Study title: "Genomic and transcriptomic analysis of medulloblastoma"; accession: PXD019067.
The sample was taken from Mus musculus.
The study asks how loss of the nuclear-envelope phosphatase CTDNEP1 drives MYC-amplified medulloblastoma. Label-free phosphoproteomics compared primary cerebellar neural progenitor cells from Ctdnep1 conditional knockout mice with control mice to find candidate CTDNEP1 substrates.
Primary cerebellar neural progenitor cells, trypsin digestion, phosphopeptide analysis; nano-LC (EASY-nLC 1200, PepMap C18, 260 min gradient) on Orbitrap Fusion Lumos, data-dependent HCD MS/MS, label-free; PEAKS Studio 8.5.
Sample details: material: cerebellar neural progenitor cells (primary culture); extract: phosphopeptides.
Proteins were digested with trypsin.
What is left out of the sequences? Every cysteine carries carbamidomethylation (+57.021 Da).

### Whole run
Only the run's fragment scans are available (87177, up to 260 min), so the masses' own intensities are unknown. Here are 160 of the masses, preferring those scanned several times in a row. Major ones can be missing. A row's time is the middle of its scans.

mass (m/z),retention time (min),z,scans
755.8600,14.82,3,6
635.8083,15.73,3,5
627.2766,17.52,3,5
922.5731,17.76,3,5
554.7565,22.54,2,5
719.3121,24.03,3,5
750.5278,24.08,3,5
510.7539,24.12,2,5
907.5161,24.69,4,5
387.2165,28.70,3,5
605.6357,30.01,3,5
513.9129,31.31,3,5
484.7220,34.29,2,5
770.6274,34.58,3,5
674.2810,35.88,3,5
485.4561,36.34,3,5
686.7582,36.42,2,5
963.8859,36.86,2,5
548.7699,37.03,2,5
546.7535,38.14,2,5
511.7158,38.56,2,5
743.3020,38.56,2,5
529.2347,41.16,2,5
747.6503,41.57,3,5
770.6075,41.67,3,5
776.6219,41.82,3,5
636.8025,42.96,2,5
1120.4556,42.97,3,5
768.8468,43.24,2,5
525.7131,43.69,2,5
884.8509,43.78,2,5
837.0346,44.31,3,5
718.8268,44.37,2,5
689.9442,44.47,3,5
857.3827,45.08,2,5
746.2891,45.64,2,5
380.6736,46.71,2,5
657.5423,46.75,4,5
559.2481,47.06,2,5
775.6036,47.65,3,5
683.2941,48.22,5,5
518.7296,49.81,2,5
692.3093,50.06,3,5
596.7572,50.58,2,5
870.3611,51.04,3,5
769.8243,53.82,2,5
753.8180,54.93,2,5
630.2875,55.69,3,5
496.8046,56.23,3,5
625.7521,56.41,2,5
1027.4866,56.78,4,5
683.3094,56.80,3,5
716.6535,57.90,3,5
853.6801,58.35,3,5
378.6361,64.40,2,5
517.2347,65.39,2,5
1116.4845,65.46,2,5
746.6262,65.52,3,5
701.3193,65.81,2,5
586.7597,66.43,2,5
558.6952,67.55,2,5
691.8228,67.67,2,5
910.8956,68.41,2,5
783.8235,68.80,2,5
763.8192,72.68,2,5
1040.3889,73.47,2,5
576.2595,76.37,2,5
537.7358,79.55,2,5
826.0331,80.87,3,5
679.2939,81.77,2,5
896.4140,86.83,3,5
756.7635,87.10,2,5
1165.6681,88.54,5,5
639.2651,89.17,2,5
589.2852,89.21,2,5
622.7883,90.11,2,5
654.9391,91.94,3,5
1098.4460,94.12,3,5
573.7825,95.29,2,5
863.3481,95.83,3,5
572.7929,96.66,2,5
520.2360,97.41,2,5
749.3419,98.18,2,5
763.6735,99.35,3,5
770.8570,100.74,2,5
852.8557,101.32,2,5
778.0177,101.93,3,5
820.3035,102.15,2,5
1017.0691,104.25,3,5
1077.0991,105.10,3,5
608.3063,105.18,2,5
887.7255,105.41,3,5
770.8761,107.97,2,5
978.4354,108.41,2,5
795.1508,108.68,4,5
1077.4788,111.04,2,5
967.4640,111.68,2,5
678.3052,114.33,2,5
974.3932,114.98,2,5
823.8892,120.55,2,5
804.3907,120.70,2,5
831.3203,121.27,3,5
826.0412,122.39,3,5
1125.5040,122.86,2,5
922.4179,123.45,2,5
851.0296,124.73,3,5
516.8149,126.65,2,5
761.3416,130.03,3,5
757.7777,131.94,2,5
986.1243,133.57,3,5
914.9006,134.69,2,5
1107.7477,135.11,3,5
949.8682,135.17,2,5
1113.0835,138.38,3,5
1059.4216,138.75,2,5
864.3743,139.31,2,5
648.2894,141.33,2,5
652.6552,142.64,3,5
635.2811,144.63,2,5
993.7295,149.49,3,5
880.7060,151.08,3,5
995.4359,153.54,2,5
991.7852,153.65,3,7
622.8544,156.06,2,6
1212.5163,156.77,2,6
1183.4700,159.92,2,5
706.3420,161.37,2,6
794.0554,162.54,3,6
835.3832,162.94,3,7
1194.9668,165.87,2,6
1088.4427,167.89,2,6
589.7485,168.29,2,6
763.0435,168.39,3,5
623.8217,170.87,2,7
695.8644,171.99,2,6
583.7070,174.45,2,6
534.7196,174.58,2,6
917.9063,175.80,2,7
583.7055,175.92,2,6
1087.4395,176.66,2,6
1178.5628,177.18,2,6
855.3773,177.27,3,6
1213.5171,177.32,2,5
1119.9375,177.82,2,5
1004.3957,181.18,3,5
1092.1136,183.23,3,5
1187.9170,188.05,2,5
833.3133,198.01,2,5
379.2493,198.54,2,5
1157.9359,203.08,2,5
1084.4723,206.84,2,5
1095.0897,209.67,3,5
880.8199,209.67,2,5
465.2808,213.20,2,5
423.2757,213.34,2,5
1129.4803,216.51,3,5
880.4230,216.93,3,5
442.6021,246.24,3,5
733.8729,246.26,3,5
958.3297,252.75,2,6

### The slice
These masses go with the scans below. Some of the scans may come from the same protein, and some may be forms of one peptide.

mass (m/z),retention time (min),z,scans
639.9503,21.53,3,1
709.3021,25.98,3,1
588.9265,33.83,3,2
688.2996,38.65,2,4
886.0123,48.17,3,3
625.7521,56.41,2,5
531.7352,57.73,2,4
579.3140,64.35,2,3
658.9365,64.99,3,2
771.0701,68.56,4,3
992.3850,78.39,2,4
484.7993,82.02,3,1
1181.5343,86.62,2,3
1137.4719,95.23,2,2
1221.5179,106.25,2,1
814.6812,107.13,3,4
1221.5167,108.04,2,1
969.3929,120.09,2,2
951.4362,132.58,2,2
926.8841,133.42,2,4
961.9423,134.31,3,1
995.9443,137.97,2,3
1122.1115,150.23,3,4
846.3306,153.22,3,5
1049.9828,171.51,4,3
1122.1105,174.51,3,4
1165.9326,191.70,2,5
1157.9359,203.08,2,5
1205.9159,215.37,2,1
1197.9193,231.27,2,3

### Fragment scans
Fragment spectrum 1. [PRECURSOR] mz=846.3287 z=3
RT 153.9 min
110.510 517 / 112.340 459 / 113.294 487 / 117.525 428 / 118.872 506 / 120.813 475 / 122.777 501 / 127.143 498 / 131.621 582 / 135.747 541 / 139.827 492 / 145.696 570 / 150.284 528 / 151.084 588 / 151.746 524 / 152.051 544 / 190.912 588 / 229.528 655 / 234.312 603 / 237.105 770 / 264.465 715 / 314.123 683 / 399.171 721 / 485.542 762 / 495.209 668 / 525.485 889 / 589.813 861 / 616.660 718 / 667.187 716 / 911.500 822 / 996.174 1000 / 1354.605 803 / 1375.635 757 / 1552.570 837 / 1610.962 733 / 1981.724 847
Sequence: unassigned

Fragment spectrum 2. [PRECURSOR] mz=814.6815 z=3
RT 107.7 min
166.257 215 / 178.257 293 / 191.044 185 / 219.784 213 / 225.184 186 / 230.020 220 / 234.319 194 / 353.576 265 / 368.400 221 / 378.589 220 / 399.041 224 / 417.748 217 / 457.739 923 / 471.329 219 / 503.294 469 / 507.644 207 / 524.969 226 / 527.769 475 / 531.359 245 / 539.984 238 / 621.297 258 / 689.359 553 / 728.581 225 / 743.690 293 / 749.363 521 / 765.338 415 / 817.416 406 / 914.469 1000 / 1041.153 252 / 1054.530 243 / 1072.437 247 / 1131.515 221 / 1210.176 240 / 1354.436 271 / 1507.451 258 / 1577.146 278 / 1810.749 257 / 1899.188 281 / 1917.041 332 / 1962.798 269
Sequence: LPAPQEDTAS[+79.9663]EAGT[+79.9663]PQGEVQTR
Est. probability: 0.35
Alternatives: LPAPQEDT[+79.9663]ASEAGT[+79.9663]PQGEVQTR (confidence 0.20)
Peaks accounted for, assuming the first: y8+ at 914.469 | y8++ at 457.739 | y6+ at 689.359 | y10-H3PO4++ at 527.769 | y4+ at 503.294 | y7+ at 817.416 | b10-H2O+ at 1072.437 | y10-H3PO4+ at 1054.530

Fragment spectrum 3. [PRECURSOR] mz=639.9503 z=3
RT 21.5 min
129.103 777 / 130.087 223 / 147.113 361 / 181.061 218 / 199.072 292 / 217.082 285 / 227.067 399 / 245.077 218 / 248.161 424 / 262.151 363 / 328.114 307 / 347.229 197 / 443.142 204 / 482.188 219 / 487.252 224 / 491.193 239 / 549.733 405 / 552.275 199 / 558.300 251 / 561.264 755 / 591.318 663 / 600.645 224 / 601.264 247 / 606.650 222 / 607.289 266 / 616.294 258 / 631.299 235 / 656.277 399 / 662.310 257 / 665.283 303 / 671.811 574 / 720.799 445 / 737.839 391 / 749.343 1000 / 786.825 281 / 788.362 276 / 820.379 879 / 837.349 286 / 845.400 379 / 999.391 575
Sequence: RQSSGS[+79.9663]TTNVASTPSDSR
Est. probability: 0.30
Alternatives: RQSS[+79.9663]GSTTNVASTPSDSR (confidence 0.20); RQS[+79.9663]SGSTTNVASTPSDSR (confidence 0.20); RQSSGST[+79.9663]TNVASTPSDSR (confidence 0.15)
Peaks accounted for, assuming the first: y7+ at 749.343 | y8+ at 820.379 | y5+ at 561.264 | b9+ at 999.391 | b10++ at 549.733 | y2+ at 262.151 | prec-H3PO4+++ at 607.289 | y6+ at 662.310 | b9-H2O++ at 491.193

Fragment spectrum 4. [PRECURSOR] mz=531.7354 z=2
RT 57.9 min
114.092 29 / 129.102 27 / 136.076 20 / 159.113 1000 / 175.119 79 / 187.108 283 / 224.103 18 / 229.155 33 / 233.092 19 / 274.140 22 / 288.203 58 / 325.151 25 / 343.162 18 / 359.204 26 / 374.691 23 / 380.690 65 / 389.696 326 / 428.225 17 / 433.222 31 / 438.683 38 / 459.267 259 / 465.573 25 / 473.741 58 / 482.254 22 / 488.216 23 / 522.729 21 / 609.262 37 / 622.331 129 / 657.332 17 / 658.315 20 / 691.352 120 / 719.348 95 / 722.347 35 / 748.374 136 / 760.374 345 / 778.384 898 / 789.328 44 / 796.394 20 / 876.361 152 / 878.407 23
Sequence: SVSS[+79.9663]YGNIR
Est. probability: 0.99
Alternatives: nothing close
Peaks accounted for: a2+ at 159.113 | y7-H3PO4+ at 778.384 | y7-H3PO4++ at 389.696 | b2+ at 187.108 | y4+ at 459.267 | y7+ at 876.361 | y5+ at 622.331 | y6-H3PO4+ at 691.352 | y1+ at 175.119 | y2+ at 288.203 | y6+ at 789.328 | y7++ at 438.683 | y8++ at 488.216 | b3+ at 274.140 | prec-H2O++ at 522.729 | Y immonium at 136.076 | b4-H3PO4+ at 343.162

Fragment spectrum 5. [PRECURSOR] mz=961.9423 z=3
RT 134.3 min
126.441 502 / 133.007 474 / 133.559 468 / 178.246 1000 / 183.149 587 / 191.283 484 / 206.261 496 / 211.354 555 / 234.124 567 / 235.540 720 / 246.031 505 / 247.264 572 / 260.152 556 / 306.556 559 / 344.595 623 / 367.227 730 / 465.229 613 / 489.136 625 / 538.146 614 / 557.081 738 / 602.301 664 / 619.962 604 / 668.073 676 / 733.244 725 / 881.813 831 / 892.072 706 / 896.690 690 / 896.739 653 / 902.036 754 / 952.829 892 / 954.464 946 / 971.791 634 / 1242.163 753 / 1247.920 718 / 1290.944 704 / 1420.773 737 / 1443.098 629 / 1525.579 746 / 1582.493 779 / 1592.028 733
Sequence: no confident match

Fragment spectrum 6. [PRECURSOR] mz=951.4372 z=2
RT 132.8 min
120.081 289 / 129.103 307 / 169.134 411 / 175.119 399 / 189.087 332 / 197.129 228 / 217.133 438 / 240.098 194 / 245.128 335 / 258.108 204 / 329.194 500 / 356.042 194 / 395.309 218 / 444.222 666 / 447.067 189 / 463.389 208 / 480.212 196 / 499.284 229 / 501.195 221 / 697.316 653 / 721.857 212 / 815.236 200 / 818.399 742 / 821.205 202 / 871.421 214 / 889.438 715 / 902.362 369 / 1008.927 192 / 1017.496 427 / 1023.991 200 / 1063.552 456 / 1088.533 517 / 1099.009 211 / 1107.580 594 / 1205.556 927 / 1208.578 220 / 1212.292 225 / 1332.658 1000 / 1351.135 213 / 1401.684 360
Sequence: AGEQDPVPTPAELTS[+79.9663]PGR
Est. probability: 0.75
Alternatives: AGEQDPVPTPAELT[+79.9663]SPGR (confidence 0.10)
Peaks accounted for, assuming the first: y11+ at 1205.556 | b7+ at 697.316 | y11-H3PO4+ at 1107.580 | y3+ at 329.194 | y1+ at 175.119 | y13+ at 1401.684 | b5+ at 501.195 | b3+ at 258.108 | b3-H2O+ at 240.098

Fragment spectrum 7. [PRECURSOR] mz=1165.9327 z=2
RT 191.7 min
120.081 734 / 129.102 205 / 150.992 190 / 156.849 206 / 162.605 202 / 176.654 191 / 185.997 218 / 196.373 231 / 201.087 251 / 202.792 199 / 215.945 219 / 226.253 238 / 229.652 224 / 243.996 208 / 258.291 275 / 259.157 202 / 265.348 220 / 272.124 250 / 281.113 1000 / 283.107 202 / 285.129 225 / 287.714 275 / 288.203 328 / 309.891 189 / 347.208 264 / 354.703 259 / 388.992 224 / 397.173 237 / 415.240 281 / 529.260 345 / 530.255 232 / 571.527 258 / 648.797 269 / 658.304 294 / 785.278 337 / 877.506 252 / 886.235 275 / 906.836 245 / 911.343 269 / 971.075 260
Sequence: AEAKEESEES[+79.9663]DEDM[+15.9949]GFGLFD
Est. probability: 0.55
Alternatives: AEAKEES[+79.9663]EESDEDM[+15.9949]GFGLFD (confidence 0.35)
Peaks accounted for, assuming the first: y2+ at 281.113 | F immonium at 120.081 | b5+ at 529.260 | b6+ at 658.304 | b2+ at 201.087 | b3+ at 272.124

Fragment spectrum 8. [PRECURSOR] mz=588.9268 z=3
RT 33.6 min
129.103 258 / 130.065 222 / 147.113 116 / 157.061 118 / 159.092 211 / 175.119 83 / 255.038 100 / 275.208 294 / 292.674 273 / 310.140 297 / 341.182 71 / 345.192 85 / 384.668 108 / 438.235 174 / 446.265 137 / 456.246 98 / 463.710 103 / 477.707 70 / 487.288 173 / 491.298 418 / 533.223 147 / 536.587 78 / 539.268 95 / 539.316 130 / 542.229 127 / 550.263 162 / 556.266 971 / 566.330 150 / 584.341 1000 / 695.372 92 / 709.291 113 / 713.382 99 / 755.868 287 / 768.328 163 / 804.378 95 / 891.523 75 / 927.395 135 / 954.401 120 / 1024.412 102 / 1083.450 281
Sequence: SS[+79.9663]PERNDWEPPDKK
Est. probability: 0.65
Alternatives: S[+79.9663]SPERNDWEPPDKK (confidence 0.30)
Peaks accounted for, assuming the first: y5+ at 584.341 | prec-H3PO4+++ at 556.266 | internal PPD at 310.140 | y2+ at 275.208 | y12++ at 755.868 | b9-H3PO4+ at 1083.450 | y5++ at 292.674 | y1-H2O+ at 129.103 | W immonium at 159.092 | internal PPDK at 438.235 | y4+ at 487.288 | b7-H3PO4+ at 768.328 | y5-H2O+ at 566.330 | b9-H3PO4++ at 542.229 | b8-H3PO4+ at 954.401 | b2-H3PO4+ at 157.061 | y1+ at 147.113 | b7-H3PO4++ at 384.668 | b2+ at 255.038 | y6+ at 713.382 | y6-H2O+ at 695.372 | internal PDK at 341.182 | b8-H3PO4++ at 477.707

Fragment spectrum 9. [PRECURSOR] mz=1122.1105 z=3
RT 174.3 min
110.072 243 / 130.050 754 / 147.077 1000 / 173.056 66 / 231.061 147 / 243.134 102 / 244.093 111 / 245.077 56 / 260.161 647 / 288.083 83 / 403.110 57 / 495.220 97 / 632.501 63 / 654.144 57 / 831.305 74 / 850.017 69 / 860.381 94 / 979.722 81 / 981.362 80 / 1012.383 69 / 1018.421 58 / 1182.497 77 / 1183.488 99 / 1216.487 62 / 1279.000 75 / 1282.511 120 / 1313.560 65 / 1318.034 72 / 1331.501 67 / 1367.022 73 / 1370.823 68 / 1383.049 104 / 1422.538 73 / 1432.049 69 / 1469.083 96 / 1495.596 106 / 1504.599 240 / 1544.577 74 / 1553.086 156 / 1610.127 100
Sequence: DDGDEEGLLTHSEEELEHSQDT[+79.9663]DAEDGALQ
Est. probability: 0.55
Alternatives: DDGDEEGLLTHSEEELEHS[+79.9663]QDTDAEDGALQ (confidence 0.25); DDGDEEGLLTHS[+79.9663]EEELEHSQDTDAEDGALQ (confidence 0.10)
Peaks accounted for, assuming the first: y1+ at 147.077 | y1-NH3+ at 130.050 | y2+ at 260.161 | H immonium at 110.072 | b28++ at 1553.086 | b2+ at 231.061 | b23-H3PO4++ at 1282.511 | internal QD at 244.093 | y2-NH3+ at 243.134 | b21++ at 1183.488 | b3+ at 288.083 | y9-H2O+ at 981.362 | b11+ at 1182.497 | b28-NH3++ at 1544.577 | b8+ at 831.305 | b25-H2O++ at 1422.538 | b24++ at 1367.022 | b24-H3PO4++ at 1318.034 | b23++ at 1331.501 | internal DG at 173.056 | b18++ at 1018.421 | b4+ at 403.110 | internal DE at 245.077

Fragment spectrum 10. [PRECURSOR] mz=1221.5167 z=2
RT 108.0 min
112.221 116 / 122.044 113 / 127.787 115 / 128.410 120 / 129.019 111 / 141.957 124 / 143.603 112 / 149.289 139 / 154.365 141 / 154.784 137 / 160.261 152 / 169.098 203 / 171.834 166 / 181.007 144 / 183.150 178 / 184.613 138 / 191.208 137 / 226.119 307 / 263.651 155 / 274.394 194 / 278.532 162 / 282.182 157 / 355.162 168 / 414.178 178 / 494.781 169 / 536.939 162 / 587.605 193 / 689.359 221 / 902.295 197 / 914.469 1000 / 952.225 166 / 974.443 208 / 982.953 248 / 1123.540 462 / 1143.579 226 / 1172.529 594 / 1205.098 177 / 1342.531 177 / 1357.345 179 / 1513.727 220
Sequence: LPAPQEDT[+79.9663]AS[+79.9663]EAGTPQGEVQTR
Est. probability: 0.40
Alternatives: LPAPQEDTAS[+79.9663]EAGT[+79.9663]PQGEVQTR (confidence 0.10); LPAPQEDT[+79.9663]ASEAGT[+79.9663]PQGEVQTR (confidence 0.05)
Peaks accounted for, assuming the first: y8+ at 914.469 | prec-H3PO4++ at 1172.529 | y11+ at 1143.579 | y6+ at 689.359 | a2+ at 183.150 | internal PQE at 355.162 | b3+ at 282.182

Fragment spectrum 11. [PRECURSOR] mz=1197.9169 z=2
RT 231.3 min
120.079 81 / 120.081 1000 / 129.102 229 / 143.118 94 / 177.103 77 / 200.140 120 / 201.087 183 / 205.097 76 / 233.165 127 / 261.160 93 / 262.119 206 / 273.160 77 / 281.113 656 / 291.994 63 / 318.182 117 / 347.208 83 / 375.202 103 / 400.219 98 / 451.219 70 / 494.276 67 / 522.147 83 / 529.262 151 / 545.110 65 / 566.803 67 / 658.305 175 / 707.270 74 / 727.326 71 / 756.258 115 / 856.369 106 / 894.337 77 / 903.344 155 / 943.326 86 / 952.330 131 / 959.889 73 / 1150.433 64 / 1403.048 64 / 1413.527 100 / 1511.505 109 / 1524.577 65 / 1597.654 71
Sequence: AEAKEES[+79.9663]EES[+79.9663]DEDMGFGLFD
Est. probability: 0.99
Alternatives: nothing close
Peaks accounted for: F immonium at 120.081 | y2+ at 281.113 | internal GFG at 262.119 | b2+ at 201.087 | b6+ at 658.305 | b5+ at 529.262 | b17-H3PO4++ at 952.330 | internal LF-CO at 233.165 | internal AK at 200.140 | internal FGL at 318.182 | b13-H3PO4++ at 756.258 | b13-H3PO4+ at 1511.505 | b8-H3PO4+ at 856.369 | internal GFGL at 375.202 | b4+ at 400.219 | internal LF at 261.160 | internal GF-CO at 177.103 | internal GF at 205.097 | b7-H3PO4+ at 727.326 | y4+ at 451.219

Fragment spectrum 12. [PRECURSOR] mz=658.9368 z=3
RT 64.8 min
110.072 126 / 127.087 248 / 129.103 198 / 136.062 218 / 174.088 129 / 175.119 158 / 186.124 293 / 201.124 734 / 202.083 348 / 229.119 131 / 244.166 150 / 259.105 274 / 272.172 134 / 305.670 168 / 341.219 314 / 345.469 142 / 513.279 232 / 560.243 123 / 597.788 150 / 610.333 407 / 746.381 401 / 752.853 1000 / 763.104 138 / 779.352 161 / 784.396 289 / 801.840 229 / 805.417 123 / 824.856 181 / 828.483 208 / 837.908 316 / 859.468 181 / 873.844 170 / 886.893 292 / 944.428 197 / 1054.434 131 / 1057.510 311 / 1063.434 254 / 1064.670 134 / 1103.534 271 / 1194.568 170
Sequence: DLGNCSDVDNHEPT[+79.9663]PPK
Est. probability: 0.30
Alternatives: DLGNCS[+79.9663]DVDNHEPTPPK (confidence 0.30)
Peaks accounted for, assuming the first: a2+ at 201.124 | y3+ at 341.219 | y1-H2O+ at 129.103 | y15-H3PO4++ at 824.856 | y15++ at 873.844 | y2+ at 244.166 | b2+ at 229.119 | H immonium at 110.072

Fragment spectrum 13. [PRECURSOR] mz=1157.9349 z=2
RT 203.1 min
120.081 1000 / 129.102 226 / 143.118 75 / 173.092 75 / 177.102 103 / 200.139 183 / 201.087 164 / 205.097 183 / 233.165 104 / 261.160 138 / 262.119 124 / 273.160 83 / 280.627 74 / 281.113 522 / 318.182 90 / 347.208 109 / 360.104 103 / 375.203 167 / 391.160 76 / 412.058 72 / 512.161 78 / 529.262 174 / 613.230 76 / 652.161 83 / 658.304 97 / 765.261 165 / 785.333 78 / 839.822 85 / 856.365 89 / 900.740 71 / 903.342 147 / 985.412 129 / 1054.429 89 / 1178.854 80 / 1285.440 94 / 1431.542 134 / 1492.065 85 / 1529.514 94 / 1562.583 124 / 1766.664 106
Compared with scan 11, the neutral mass is about 79.96 Da lighter. Recurring here: scan 11's b2+, b5+, b6+ and y2+.
Sequence: AEAKEES[+79.9663]EESDEDMGFGLFD
Est. probability: 0.95
Alternatives: AEAKEESEES[+79.9663]DEDMGFGLFD (confidence 0.05)
Peaks accounted for, assuming the first: F immonium at 120.081 | y2+ at 281.113 | internal GF at 205.097 | internal AK at 200.139 | b5+ at 529.262 | internal GFGL at 375.203 | b13++ at 765.261 | b2+ at 201.087 | internal LF at 261.160 | b13-H3PO4+ at 1431.542 | b9-H3PO4+ at 985.412 | internal GFG at 262.119 | b14-H3PO4+ at 1562.583 | b16-H3PO4+ at 1766.664 | internal LF-CO at 233.165 | internal GF-CO at 177.102 | internal DED at 360.104 | b6+ at 658.304 | b11+ at 1285.440 | b13+ at 1529.514 | internal FGL at 318.182 | b8-H3PO4+ at 856.365 | a2+ at 173.092

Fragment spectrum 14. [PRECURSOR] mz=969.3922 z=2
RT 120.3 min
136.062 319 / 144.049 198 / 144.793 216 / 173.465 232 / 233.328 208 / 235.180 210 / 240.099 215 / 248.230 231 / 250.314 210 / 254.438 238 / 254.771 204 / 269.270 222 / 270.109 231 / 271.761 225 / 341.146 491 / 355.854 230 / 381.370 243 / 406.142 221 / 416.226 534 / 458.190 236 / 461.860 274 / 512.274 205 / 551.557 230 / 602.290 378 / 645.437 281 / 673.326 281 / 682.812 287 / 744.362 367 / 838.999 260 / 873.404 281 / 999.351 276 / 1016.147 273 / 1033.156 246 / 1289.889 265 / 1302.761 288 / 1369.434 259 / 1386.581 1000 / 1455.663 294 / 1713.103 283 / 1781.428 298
Sequence: [-17.0265]-QGTAIGS[+79.9663]EEEEAAGESGPR
Est. probability: 0.90
Alternatives: nothing close
Peaks accounted for: y14-H3PO4+ at 1386.581 | y4+ at 416.226 | b4+ at 341.146 | y6+ at 602.290 | y8+ at 744.362 | y7+ at 673.326 | y9+ at 873.404 | b3+ at 270.109

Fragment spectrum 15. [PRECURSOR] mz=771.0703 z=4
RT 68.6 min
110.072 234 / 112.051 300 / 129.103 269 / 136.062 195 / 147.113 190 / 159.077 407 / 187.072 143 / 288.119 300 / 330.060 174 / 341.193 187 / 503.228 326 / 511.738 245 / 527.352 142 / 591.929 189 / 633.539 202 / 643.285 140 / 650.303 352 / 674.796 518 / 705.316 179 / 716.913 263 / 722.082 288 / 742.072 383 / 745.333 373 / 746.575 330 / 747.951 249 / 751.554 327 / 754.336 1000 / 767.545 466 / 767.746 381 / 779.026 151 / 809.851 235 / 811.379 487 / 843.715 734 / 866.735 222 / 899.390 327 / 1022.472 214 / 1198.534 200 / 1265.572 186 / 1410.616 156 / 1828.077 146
Sequence: TGEPS[+79.9663]PPHDVLHEPPDTVS[+79.9663]DDDKDHGK
Est. probability: 0.60
Alternatives: TGEPS[+79.9663]PPHDVLHEPPDT[+79.9663]VSDDDKDHGK (confidence 0.30)
Peaks accounted for, assuming the first: y14-H3PO4++ at 754.336 | b2+ at 159.077 | prec-H3PO4++++ at 746.575 | b3+ at 288.119 | y1-H2O+ at 129.103 | H immonium at 110.072 | y11-H3PO4+ at 1198.534 | y1+ at 147.113 | y3+ at 341.193 | y13-H3PO4+ at 1410.616

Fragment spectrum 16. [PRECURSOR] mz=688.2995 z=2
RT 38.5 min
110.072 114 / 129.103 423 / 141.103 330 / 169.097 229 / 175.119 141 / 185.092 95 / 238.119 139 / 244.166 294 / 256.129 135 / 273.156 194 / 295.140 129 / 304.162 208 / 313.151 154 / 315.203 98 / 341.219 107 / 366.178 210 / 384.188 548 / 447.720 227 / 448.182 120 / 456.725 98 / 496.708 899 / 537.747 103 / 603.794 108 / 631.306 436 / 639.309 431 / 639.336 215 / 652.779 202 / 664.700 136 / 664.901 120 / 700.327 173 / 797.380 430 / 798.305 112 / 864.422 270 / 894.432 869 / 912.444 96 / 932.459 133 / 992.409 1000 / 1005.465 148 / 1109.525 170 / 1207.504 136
Sequence: APSQPPS[+79.9663]PTEER
Est. probability: 0.99
Alternatives: nothing close
Peaks accounted for: y8+ at 992.409 | y8++ at 496.708 | y8-H3PO4+ at 894.432 | b4+ at 384.188 | y5+ at 631.306 | prec-H3PO4++ at 639.309 | y7-H3PO4+ at 797.380 | a2+ at 141.103 | b2+ at 169.097 | y8-H3PO4++ at 447.720 | b4-H2O+ at 366.178 | y2+ at 304.162 | y11++ at 652.779 | y6-H3PO4+ at 700.327 | y10-H3PO4+ at 1109.525 | internal PSQ at 313.151 | y1+ at 175.119 | b3-H2O+ at 238.119 | y10+ at 1207.504 | b3+ at 256.129 | internal PSQ-H2O at 295.140 | y7++ at 448.182 | y6+ at 798.305 | y11-H3PO4++ at 603.794 | internal PS at 185.092

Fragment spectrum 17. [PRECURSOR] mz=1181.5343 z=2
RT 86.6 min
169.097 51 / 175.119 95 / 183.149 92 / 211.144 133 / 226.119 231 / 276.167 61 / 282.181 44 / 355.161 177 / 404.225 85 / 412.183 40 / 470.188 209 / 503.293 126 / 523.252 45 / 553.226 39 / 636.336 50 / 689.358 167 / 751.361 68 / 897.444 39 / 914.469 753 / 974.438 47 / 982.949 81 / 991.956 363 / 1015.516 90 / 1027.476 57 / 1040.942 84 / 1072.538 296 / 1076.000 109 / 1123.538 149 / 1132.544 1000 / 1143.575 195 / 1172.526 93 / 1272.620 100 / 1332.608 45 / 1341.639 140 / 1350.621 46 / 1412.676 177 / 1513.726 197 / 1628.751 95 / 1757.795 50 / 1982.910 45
Sequence: LPAPQEDTAS[+79.9663]EAGTPQGEVQTR
Est. probability: 0.99
Alternatives: nothing close
Peaks accounted for: prec-H3PO4++ at 1132.544 | y8+ at 914.469 | y19-H3PO4++ at 991.956 | y10+ at 1072.538 | internal PQ at 226.119 | internal PQED at 470.188 | y15-H3PO4+ at 1513.726 | y11+ at 1143.575 | internal PQE at 355.161 | y14-H3PO4+ at 1412.676 | y6+ at 689.358 | y13-H3PO4+ at 1341.639 | b2+ at 211.144 | y4+ at 503.293 | y21-H3PO4++ at 1076.000 | y12+ at 1272.620 | y1+ at 175.119 | y16-H3PO4+ at 1628.751 | prec-H2O++ at 1172.526 | a2+ at 183.149 | y9+ at 1015.516 | y3+ at 404.225 | y19++ at 1040.942 | b7+ at 751.361 | y2+ at 276.167 | y20-H3PO4++ at 1027.476 | internal PA at 169.097 | b6+ at 636.336 | y17-H3PO4+ at 1757.795 | b14-H3PO4+ at 1350.621 | y19-H3PO4+ at 1982.910 | internal PAPQE at 523.252 | b3+ at 282.181 | internal PQGE at 412.183 | y8-NH3+ at 897.444

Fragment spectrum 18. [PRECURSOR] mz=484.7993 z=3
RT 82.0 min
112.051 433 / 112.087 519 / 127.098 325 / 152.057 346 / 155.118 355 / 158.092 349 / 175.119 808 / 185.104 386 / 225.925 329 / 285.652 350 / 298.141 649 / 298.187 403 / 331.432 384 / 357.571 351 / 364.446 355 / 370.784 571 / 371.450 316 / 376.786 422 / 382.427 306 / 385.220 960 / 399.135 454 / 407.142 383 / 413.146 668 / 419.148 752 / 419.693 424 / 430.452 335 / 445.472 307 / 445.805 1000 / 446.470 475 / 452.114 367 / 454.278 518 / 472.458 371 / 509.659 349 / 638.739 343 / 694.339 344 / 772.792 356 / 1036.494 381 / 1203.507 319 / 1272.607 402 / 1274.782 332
Sequence: none found

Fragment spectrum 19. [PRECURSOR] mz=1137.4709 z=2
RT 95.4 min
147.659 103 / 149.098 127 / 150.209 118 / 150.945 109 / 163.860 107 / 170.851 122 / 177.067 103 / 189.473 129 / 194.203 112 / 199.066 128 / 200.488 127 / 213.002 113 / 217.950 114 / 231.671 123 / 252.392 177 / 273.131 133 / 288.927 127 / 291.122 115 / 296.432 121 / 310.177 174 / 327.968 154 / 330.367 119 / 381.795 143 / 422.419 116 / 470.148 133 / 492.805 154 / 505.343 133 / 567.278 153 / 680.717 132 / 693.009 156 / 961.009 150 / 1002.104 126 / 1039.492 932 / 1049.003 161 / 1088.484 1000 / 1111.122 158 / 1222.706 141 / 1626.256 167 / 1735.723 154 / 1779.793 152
Sequence: unassigned

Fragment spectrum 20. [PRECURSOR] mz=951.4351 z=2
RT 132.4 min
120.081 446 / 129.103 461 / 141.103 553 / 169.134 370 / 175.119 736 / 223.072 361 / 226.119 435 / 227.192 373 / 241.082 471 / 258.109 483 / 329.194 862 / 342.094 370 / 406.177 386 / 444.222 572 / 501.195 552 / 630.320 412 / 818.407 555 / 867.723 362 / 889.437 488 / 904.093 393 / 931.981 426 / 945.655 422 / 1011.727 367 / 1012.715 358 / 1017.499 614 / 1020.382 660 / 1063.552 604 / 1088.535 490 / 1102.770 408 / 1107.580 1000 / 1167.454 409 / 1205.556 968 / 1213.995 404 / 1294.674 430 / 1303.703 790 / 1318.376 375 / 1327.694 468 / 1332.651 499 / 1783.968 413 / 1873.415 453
Sequence: AGEQDPVPTPAELTS[+79.9663]PGR
Est. probability: 0.80
Alternatives: AGEQDPVPTPAELT[+79.9663]SPGR (confidence 0.10)
Peaks accounted for, assuming the first: y11-H3PO4+ at 1107.580 | y11+ at 1205.556 | y3+ at 329.194 | y13-H3PO4+ at 1303.703 | y1+ at 175.119 | b5+ at 501.195 | b3+ at 258.109

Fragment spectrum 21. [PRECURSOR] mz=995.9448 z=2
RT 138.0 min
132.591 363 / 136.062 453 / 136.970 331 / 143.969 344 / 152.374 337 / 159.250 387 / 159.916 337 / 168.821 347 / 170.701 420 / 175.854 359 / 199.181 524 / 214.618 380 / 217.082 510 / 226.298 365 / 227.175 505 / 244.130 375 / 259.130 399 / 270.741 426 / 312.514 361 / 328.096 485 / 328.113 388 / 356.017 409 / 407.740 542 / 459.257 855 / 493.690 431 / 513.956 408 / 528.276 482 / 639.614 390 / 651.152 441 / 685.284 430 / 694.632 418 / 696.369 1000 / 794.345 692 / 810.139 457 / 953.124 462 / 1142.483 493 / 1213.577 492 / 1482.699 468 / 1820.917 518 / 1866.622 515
Sequence: ILDTSSLT[+79.9663]QSAPAS[+79.9663]PTNK
Est. probability: 0.20
Alternatives: ILDTSSLTQS[+79.9663]APAS[+79.9663]PTNK (confidence 0.10); ILDTSS[+79.9663]LTQSAPAS[+79.9663]PTNK (confidence 0.10); ILDTS[+79.9663]SLTQSAPAS[+79.9663]PTNK (confidence 0.05)
Peaks accounted for, assuming the first: y7-H3PO4+ at 696.369 | y4+ at 459.257 | y7+ at 794.345 | a2+ at 199.181 | b2+ at 227.175 | y5-H3PO4+ at 528.276 | y2-NH3+ at 244.130

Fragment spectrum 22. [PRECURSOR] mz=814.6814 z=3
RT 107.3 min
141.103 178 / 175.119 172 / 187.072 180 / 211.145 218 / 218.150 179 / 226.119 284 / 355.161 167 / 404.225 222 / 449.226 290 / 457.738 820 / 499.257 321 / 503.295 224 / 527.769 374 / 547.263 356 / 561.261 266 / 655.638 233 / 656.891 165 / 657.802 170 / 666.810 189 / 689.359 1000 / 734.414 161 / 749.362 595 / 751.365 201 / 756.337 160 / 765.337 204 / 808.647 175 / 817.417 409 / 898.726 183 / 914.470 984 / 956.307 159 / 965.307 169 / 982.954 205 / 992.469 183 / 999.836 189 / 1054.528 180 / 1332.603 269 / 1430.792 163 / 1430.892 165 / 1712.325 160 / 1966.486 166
Relative to scan 17, this peptide measures about 79.97 Da heavier. Recurring here: scan 17's b2+, b7+, y1+, y3+, y4+, y6+ and y8+.
Sequence: LPAPQEDTAS[+79.9663]EAGT[+79.9663]PQGEVQTR
Est. probability: 0.70
Alternatives: LPAPQEDT[+79.9663]ASEAGT[+79.9663]PQGEVQTR (confidence 0.30)
Peaks accounted for, assuming the first: y6+ at 689.359 | y8+ at 914.470 | y8++ at 457.738 | y7+ at 817.417 | y10-H3PO4++ at 527.769 | y9-H3PO4++ at 499.257 | y8-NH3++ at 449.226 | internal PQ at 226.119 | y4+ at 503.295 | y3+ at 404.225 | b2+ at 211.145 | b7+ at 751.365 | b10-H3PO4+ at 992.469 | internal GE at 187.072 | y10-H3PO4+ at 1054.528 | y1+ at 175.119 | internal PQE at 355.161

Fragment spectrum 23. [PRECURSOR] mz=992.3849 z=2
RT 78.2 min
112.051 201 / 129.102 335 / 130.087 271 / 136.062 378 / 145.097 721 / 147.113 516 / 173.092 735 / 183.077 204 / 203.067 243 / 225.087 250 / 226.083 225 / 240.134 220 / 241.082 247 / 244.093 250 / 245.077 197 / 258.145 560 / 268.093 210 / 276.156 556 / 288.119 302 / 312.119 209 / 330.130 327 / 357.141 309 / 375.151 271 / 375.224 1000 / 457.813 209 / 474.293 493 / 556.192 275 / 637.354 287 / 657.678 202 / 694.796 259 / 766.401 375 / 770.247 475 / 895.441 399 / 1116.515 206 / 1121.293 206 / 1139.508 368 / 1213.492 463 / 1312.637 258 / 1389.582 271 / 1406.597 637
Sequence: TADSSS[+79.9663]SEDEEEYVVEK
Est. probability: 0.50
Alternatives: TADSS[+79.9663]SSEDEEEYVVEK (confidence 0.25); TADSSSS[+79.9663]EDEEEYVVEK (confidence 0.20)
Peaks accounted for, assuming the first: y3+ at 375.224 | b2+ at 173.092 | a2+ at 145.097 | y2-H2O+ at 258.145 | y2+ at 276.156 | y1+ at 147.113 | y4+ at 474.293 | y7+ at 895.441 | y6+ at 766.401 | y9+ at 1139.508 | y1-H2O+ at 129.102 | b4-H2O+ at 357.141 | b3+ at 288.119 | y5+ at 637.354 | y1-NH3+ at 130.087 | b4+ at 375.151 | internal DS at 203.067 | internal ED at 245.077

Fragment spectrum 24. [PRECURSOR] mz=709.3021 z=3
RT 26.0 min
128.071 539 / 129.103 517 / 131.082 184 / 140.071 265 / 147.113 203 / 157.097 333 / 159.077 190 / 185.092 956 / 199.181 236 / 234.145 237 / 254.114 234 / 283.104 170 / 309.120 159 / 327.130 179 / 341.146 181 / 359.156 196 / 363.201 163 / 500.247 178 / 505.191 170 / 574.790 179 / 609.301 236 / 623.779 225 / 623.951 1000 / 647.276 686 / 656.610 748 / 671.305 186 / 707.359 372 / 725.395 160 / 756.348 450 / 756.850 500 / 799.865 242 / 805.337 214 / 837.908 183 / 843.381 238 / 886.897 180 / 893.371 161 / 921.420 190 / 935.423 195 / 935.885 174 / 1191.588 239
Sequence: GTPSSSPVS[+79.9663]PQES[+79.9663]PKHESK
Est. probability: 0.99
Alternatives: nothing close
Peaks accounted for: y17+++ at 656.610 | y1-H2O+ at 129.103 | y13-H3PO4++ isotope at 756.850 | y13-H3PO4++ at 756.348 | y14-H3PO4++ at 799.865 | y15-H3PO4++ at 843.381 | y2+ at 234.145 | y10++ at 623.779 | y13++ at 805.337 | y1+ at 147.113 | internal PSSS at 359.156 | y17-H3PO4++ at 935.423 | b2+ at 159.077 | a2+ at 131.082 | y16-H3PO4++ at 886.897 | y10-H3PO4++ at 574.790 | y4+ at 500.247 | y16++ at 935.885 | y6++ at 363.201 | y6+ at 725.395

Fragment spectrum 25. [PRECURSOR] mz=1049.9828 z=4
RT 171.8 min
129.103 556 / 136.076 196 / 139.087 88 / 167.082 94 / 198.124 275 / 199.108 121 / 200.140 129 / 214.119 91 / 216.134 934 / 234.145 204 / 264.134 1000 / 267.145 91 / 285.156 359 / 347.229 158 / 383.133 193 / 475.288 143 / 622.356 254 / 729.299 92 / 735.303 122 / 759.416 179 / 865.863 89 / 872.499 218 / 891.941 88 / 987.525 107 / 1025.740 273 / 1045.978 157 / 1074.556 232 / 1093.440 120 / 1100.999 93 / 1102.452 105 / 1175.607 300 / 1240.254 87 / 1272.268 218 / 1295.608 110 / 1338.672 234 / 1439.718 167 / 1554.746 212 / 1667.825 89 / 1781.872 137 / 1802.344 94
Sequence: SKS[+79.9663]PPPPEEEAKDEEEDQTLVNLDTYTSDLHFQISK
Est. probability: 0.90
Alternatives: S[+79.9663]KSPPPPEEEAKDEEEDQTLVNLDTYTSDLHFQISK (confidence 0.10)
Peaks accounted for, assuming the first: b2+ at 216.134 | y1-H2O+ at 129.103 | b3-H3PO4+ at 285.156 | y10+ at 1175.607 | b2-H2O+ at 198.124 | y5+ at 622.356 | y11+ at 1338.672 | y9+ at 1074.556 | y7+ at 872.499 | y33+++ at 1272.268 | y13+ at 1554.746 | y2+ at 234.145 | Y immonium at 136.076 | b3+ at 383.133 | y6+ at 759.416 | y12+ at 1439.718 | y3+ at 347.229 | y4+ at 475.288 | y15+ at 1781.872 | internal AK at 200.140 | b19+++ at 735.303 | b2-NH3+ at 199.108 | b19-H2O++ at 1093.440 | y8+ at 987.525 | b19++ at 1102.452 | y31-NH3++ at 1802.344 | internal VN at 214.119 | b15++ at 865.863 | y14+ at 1667.825

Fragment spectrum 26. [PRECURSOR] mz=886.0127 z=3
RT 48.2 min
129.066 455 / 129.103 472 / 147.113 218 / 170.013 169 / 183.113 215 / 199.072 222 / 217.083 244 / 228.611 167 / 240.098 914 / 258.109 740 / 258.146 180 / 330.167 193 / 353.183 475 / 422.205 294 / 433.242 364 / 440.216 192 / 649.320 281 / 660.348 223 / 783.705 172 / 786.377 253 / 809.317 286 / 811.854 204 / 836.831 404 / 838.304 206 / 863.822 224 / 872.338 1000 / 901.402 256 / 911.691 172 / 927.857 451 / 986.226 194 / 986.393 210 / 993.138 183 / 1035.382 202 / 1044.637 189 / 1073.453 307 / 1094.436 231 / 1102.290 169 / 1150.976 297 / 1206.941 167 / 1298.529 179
Sequence: EQLSEVEGS[+79.9663]GEDDQGDDHSESAQK
Est. probability: 0.90
Alternatives: nothing close
Peaks accounted for: y17-H3PO4++ at 872.338 | b2-H2O+ at 240.098 | b2+ at 258.109 | b3-H2O+ at 353.183 | y1-H2O+ at 129.103 | y4+ at 433.242 | y10+ at 1073.453 | y22-H3PO4++ at 1150.976 | y15++ at 809.317 | y6+ at 649.320 | y8+ at 901.402 | y7+ at 786.377 | internal SE at 217.083 | y21-H3PO4++ at 1094.436 | internal SE-H2O at 199.072 | y1+ at 147.113 | y19-H3PO4++ at 986.393 | y19++ at 1035.382 | internal LSE at 330.167 | b4-H2O+ at 440.216 | y2-NH3+ at 258.146 | y12-H2O+ at 1298.529

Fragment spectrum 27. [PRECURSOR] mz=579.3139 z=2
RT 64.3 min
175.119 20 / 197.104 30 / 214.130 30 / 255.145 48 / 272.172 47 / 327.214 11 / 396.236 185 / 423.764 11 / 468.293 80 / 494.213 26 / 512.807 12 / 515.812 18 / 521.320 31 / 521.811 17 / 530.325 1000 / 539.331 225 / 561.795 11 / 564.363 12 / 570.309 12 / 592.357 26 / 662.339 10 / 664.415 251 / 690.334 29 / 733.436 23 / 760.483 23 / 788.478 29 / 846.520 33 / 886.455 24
Sequence: GRLS[+79.9663]PVPVPR
Est. probability: 0.99
Alternatives: nothing close
Peaks accounted for: prec-H3PO4++ at 530.325 | y6+ at 664.415 | b4-H3PO4+ at 396.236 | y4+ at 468.293 | y2-NH3+ at 255.145 | y2+ at 272.172 | y8-H3PO4+ at 846.520 | b2+ at 214.130 | b2-NH3+ at 197.104 | b8-H3PO4+ at 788.478 | b6+ at 690.334 | b4+ at 494.213 | b6-H3PO4+ at 592.357 | b8+ at 886.455 | y7-H3PO4+ at 733.436 | y1+ at 175.119 | prec-H2O++ at 570.309 | y8-H3PO4++ at 423.764 | b3+ at 327.214 | a6+ at 662.339

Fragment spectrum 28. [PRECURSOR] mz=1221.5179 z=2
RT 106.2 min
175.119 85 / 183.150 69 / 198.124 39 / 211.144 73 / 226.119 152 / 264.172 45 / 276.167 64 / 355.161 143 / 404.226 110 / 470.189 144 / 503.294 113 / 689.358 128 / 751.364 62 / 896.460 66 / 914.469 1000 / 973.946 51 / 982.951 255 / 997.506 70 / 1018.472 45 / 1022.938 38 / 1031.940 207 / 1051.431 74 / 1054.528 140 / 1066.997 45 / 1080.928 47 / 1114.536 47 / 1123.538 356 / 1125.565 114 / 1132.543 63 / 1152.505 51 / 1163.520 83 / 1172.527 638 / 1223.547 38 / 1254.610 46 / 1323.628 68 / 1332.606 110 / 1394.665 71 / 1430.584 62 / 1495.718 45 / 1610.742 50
Against scan 17, the neutral mass is about 79.97 Da heavier. Recurring here: that scan's b2+, b7+, y1+, y2+, y3+, y4+, y6+ and y8+. Moved by the same mass, divided by the ion's charge: scan 17's y10+ to 1152.505, y11+ to 1223.547, y19++ to 1080.928.
Sequence: LPAPQEDTAS[+79.9663]EAGT[+79.9663]PQGEVQTR
Est. probability: 0.50
Alternatives: LPAPQEDT[+79.9663]ASEAGT[+79.9663]PQGEVQTR (confidence 0.50)
Peaks accounted for, assuming the first: y8+ at 914.469 | prec-H3PO4++ at 1172.527 | y19-H3PO4++ at 1031.940 | internal PQ at 226.119 | internal PQED at 470.189 | internal PQE at 355.161 | y10-H3PO4+ at 1054.528 | y6+ at 689.358 | y11-H3PO4+ at 1125.565 | y4+ at 503.294 | y3+ at 404.226 | y1+ at 175.119 | b2+ at 211.144 | y9-H3PO4+ at 997.506 | a2+ at 183.150 | y8-H2O+ at 896.460 | y2+ at 276.167 | b14-H3PO4+ at 1430.584 | b7+ at 751.364 | y10+ at 1152.505 | y19++ at 1080.928 | y12-H3PO4+ at 1254.610 | b3-H2O+ at 264.172 | internal PQ-CO at 198.124 | y11+ at 1223.547

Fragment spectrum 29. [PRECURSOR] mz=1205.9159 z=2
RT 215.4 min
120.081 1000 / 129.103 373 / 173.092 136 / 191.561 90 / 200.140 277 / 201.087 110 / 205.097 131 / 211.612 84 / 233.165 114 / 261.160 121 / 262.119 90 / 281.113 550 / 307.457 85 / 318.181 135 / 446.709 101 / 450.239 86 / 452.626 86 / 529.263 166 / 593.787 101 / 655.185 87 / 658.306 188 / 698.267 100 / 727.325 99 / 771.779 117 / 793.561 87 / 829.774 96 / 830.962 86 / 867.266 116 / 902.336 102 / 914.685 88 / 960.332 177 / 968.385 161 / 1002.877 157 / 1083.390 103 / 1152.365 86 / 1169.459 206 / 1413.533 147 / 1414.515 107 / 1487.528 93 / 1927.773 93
Compared with scan 11, this peptide measures about 16.00 Da heavier. The peaks in common include that scan's b2+, b5+, b6+ and y2+.
Sequence: AEAKEES[+79.9663]EES[+79.9663]DEDM[+15.9949]GFGLFD
Est. probability: 0.90
Alternatives: nothing close
Peaks accounted for: F immonium at 120.081 | y2+ at 281.113 | internal AK at 200.140 | b6+ at 658.306 | b17-H3PO4++ at 960.332 | b5+ at 529.263 | a2+ at 173.092 | internal FGL at 318.181 | internal GF at 205.097 | internal LF at 261.160 | internal LF-CO at 233.165 | b2+ at 201.087 | b9+ at 1083.390 | b7-H3PO4+ at 727.325 | b14-H3PO4++ at 829.774 | internal GFG at 262.119

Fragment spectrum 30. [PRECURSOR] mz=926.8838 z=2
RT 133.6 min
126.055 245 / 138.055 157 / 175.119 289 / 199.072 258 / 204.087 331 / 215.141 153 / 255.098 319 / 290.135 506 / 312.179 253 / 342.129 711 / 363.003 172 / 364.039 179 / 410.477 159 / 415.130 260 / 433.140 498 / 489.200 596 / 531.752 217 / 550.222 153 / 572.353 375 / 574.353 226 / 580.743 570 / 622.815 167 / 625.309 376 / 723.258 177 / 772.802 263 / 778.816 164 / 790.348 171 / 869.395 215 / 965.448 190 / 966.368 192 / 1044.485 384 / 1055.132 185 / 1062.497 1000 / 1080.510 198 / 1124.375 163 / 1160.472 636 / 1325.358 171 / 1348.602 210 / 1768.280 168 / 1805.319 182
Sequence: [+42.0106]-TECFLPPSSS[+79.9663]PSEHR
Est. probability: 0.85
Alternatives: [+42.0106]-TECFLPPS[+79.9663]SSPSEHR (confidence 0.05); [+42.0106]-TECFLPPSS[+79.9663]SPSEHR (confidence 0.05)
Peaks accounted for, assuming the first: y10-H3PO4+ at 1062.497 | y10+ at 1160.472 | y10++ at 580.743 | b3+ at 433.140 | y5+ at 625.309 | b2-H2O+ at 255.098 | y1+ at 175.119 | b3-H2O+ at 415.130 | y2+ at 312.179 | y10-H3PO4++ at 531.752 | b7-H2O+ at 869.395 | y8+ at 966.368 | y9-H3PO4+ at 965.448 | b6+ at 790.348

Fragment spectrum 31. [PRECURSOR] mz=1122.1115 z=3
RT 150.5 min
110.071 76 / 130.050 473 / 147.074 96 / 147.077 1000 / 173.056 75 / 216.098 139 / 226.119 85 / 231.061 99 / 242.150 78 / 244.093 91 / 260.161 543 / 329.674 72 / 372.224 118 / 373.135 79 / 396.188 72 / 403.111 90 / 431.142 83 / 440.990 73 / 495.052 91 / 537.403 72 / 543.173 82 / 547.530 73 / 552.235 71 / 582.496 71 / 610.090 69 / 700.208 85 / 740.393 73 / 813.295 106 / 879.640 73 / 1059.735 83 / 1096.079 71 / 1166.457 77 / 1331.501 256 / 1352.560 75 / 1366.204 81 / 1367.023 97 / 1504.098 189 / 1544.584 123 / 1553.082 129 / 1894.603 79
Sequence: DDGDEEGLLTHS[+79.9663]EEELEHSQDTDAEDGALQ
Est. probability: 0.20
Alternatives: DDGDEEGLLTHSEEELEHS[+79.9663]QDTDAEDGALQ (confidence 0.20); DDGDEEGLLT[+79.9663]HSEEELEHSQDTDAEDGALQ (confidence 0.10); DDGDEEGLLTHSEEELEHSQDT[+79.9663]DAEDGALQ (confidence 0.10)
Peaks accounted for, assuming the first: y1+ at 147.077 | y2+ at 260.161 | y1-NH3+ at 130.050 | b23++ at 1331.501 | b28-H3PO4++ at 1504.098 | internal SQ at 216.098 | b28++ at 1553.082 | b28-NH3++ at 1544.584 | b8-H2O+ at 813.295 | b2+ at 231.061 | b24++ at 1367.023 | internal QD at 244.093 | b4+ at 403.111 | b7-H2O+ at 700.208 | internal GDEE at 431.142 | internal AEDG at 373.135 | y2-H2O+ at 242.150 | H immonium at 110.071 | y24++ at 1352.560 | internal DG at 173.056

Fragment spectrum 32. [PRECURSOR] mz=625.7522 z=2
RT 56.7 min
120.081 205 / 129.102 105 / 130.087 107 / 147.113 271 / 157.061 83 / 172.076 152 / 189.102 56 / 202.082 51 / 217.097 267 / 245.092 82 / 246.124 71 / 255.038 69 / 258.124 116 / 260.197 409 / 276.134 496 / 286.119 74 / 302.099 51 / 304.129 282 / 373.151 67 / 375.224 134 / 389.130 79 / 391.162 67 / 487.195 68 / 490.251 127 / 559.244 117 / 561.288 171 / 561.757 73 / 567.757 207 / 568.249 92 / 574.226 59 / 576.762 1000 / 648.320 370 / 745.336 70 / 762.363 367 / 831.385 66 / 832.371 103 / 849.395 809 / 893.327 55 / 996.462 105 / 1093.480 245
Sequence: SS[+79.9663]FSNSADDIK
Est. probability: 0.75
Alternatives: S[+79.9663]SFSNSADDIK (confidence 0.25)
Peaks accounted for, assuming the first: prec-H3PO4++ at 576.762 | y8+ at 849.395 | y2+ at 260.197 | y6+ at 648.320 | y7+ at 762.363 | b3-H3PO4+ at 304.129 | y1+ at 147.113 | F immonium at 120.081 | y5+ at 561.288 | y3+ at 375.224 | y4+ at 490.251 | y1-NH3+ at 130.087 | y9+ at 996.462 | y1-H2O+ at 129.102 | y8-NH3+ at 832.371 | b2-H3PO4+ at 157.061 | internal SADD at 389.130 | y7-NH3+ at 745.336 | b2+ at 255.038 | b4-H3PO4+ at 391.162 | y8-H2O+ at 831.385 | b9-H3PO4+ at 893.327 | internal ADD at 302.099 | internal SN at 202.082

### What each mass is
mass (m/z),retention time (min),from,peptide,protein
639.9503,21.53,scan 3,RQSSGS[+79.9663]TTNVASTPSDSR (site uncertain),Clasp1
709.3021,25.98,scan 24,GTPSSSPVS[+79.9663]PQES[+79.9663]PKHESK,Sorbs1
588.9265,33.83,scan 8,SS[+79.9663]PERNDWEPPDKK (site uncertain),a variant or close relative of Sorbs1
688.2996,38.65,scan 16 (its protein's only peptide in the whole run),APSQPPS[+79.9663]PTEER,Gemin5 (rests on one peptide)
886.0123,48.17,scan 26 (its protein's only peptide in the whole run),EQLSEVEGS[+79.9663]GEDDQGDDHSESAQK,Usp4 (rests on one peptide)
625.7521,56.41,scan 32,SS[+79.9663]FSNSADDIK (site uncertain),Cbx5
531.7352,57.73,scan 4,SVSS[+79.9663]YGNIR,Rptor
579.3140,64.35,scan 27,GRLS[+79.9663]PVPVPR,Raly
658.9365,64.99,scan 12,DLGNCSDVDNHEPT[+79.9663]PPK (only a guess),"Gpatch4, if the peptide is right"
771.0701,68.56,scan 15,TGEPS[+79.9663]PPHDVLHEPPDTVS[+79.9663]DDDKDHGK (site uncertain),Ralbp1
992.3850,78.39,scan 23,TADSSS[+79.9663]SEDEEEYVVEK (site uncertain),Cbx5
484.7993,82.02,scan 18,no label,-
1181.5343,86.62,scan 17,LPAPQEDTAS[+79.9663]EAGTPQGEVQTR,Raly
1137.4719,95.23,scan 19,no label,-
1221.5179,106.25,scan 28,LPAPQEDTAS[+79.9663]EAGT[+79.9663]PQGEVQTR (site uncertain),Raly
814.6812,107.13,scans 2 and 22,LPAPQEDTAS[+79.9663]EAGT[+79.9663]PQGEVQTR (site uncertain),Raly
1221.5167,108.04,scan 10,LPAPQEDT[+79.9663]AS[+79.9663]EAGTPQGEVQTR (only a guess),"Raly, if the peptide is right"
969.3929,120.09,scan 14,[-17.0265]-QGTAIGS[+79.9663]EEEEAAGESGPR,Gpatch4
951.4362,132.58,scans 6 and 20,AGEQDPVPTPAELTS[+79.9663]PGR (site uncertain),Sorbs1
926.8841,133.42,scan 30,[+42.0106]-TECFLPPSSS[+79.9663]PSEHR (site uncertain),Ralbp1
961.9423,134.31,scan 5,no label,-
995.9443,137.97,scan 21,ILDTSSLT[+79.9663]QSAPAS[+79.9663]PTNK (only a guess),"Rptor, if the peptide is right"
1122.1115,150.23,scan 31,DDGDEEGLLTHS[+79.9663]EEELEHSQDTDAEDGALQ (only a guess),"Raly, if the peptide is right"
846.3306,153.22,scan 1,no label,-
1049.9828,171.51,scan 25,SKS[+79.9663]PPPPEEEAKDEEEDQTLVNLDTYTSDLHFQISK (site uncertain),Hnrnpul2
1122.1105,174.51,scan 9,DDGDEEGLLTHSEEELEHSQDT[+79.9663]DAEDGALQ (site uncertain),Raly
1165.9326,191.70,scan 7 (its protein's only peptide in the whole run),AEAKEESEES[+79.9663]DEDM[+15.9949]GFGLFD (site uncertain),Rplp0 (rests on one peptide)
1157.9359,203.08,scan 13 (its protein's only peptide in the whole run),AEAKEES[+79.9663]EESDEDMGFGLFD (site uncertain),Rplp0 (rests on one peptide)
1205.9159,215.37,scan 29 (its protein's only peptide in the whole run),AEAKEES[+79.9663]EES[+79.9663]DEDM[+15.9949]GFGLFD,Rplp0 (rests on one peptide)
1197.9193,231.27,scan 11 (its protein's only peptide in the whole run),AEAKEES[+79.9663]EES[+79.9663]DEDMGFGLFD,Rplp0 (rests on one peptide)

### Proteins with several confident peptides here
- Scans 6, 8, 20 and 24: 3 peptides of Sorbin and SH3 domain-containing protein 1 (Sorbs1, Q62417) or of its close relatives.
- Scans 9, 17, 22, 27 and 28: 3 peptides of RNA-binding protein Raly (Raly, Q64012). These scans cover residues 132-141 and 261-312 of its 312 residues. Scans 2, 10 and 31 may belong here too.
- Scans 15 and 30: 2 peptides of RalA-binding protein 1 (Ralbp1, Q62172). These scans cover residues 2-16 and 44-70 of its 648 residues.
- Scans 23 and 32: 2 peptides of Chromobox protein homolog 5 (Cbx5, Q61686). These scans cover residues 8-24 and 92-102 of its 191 residues.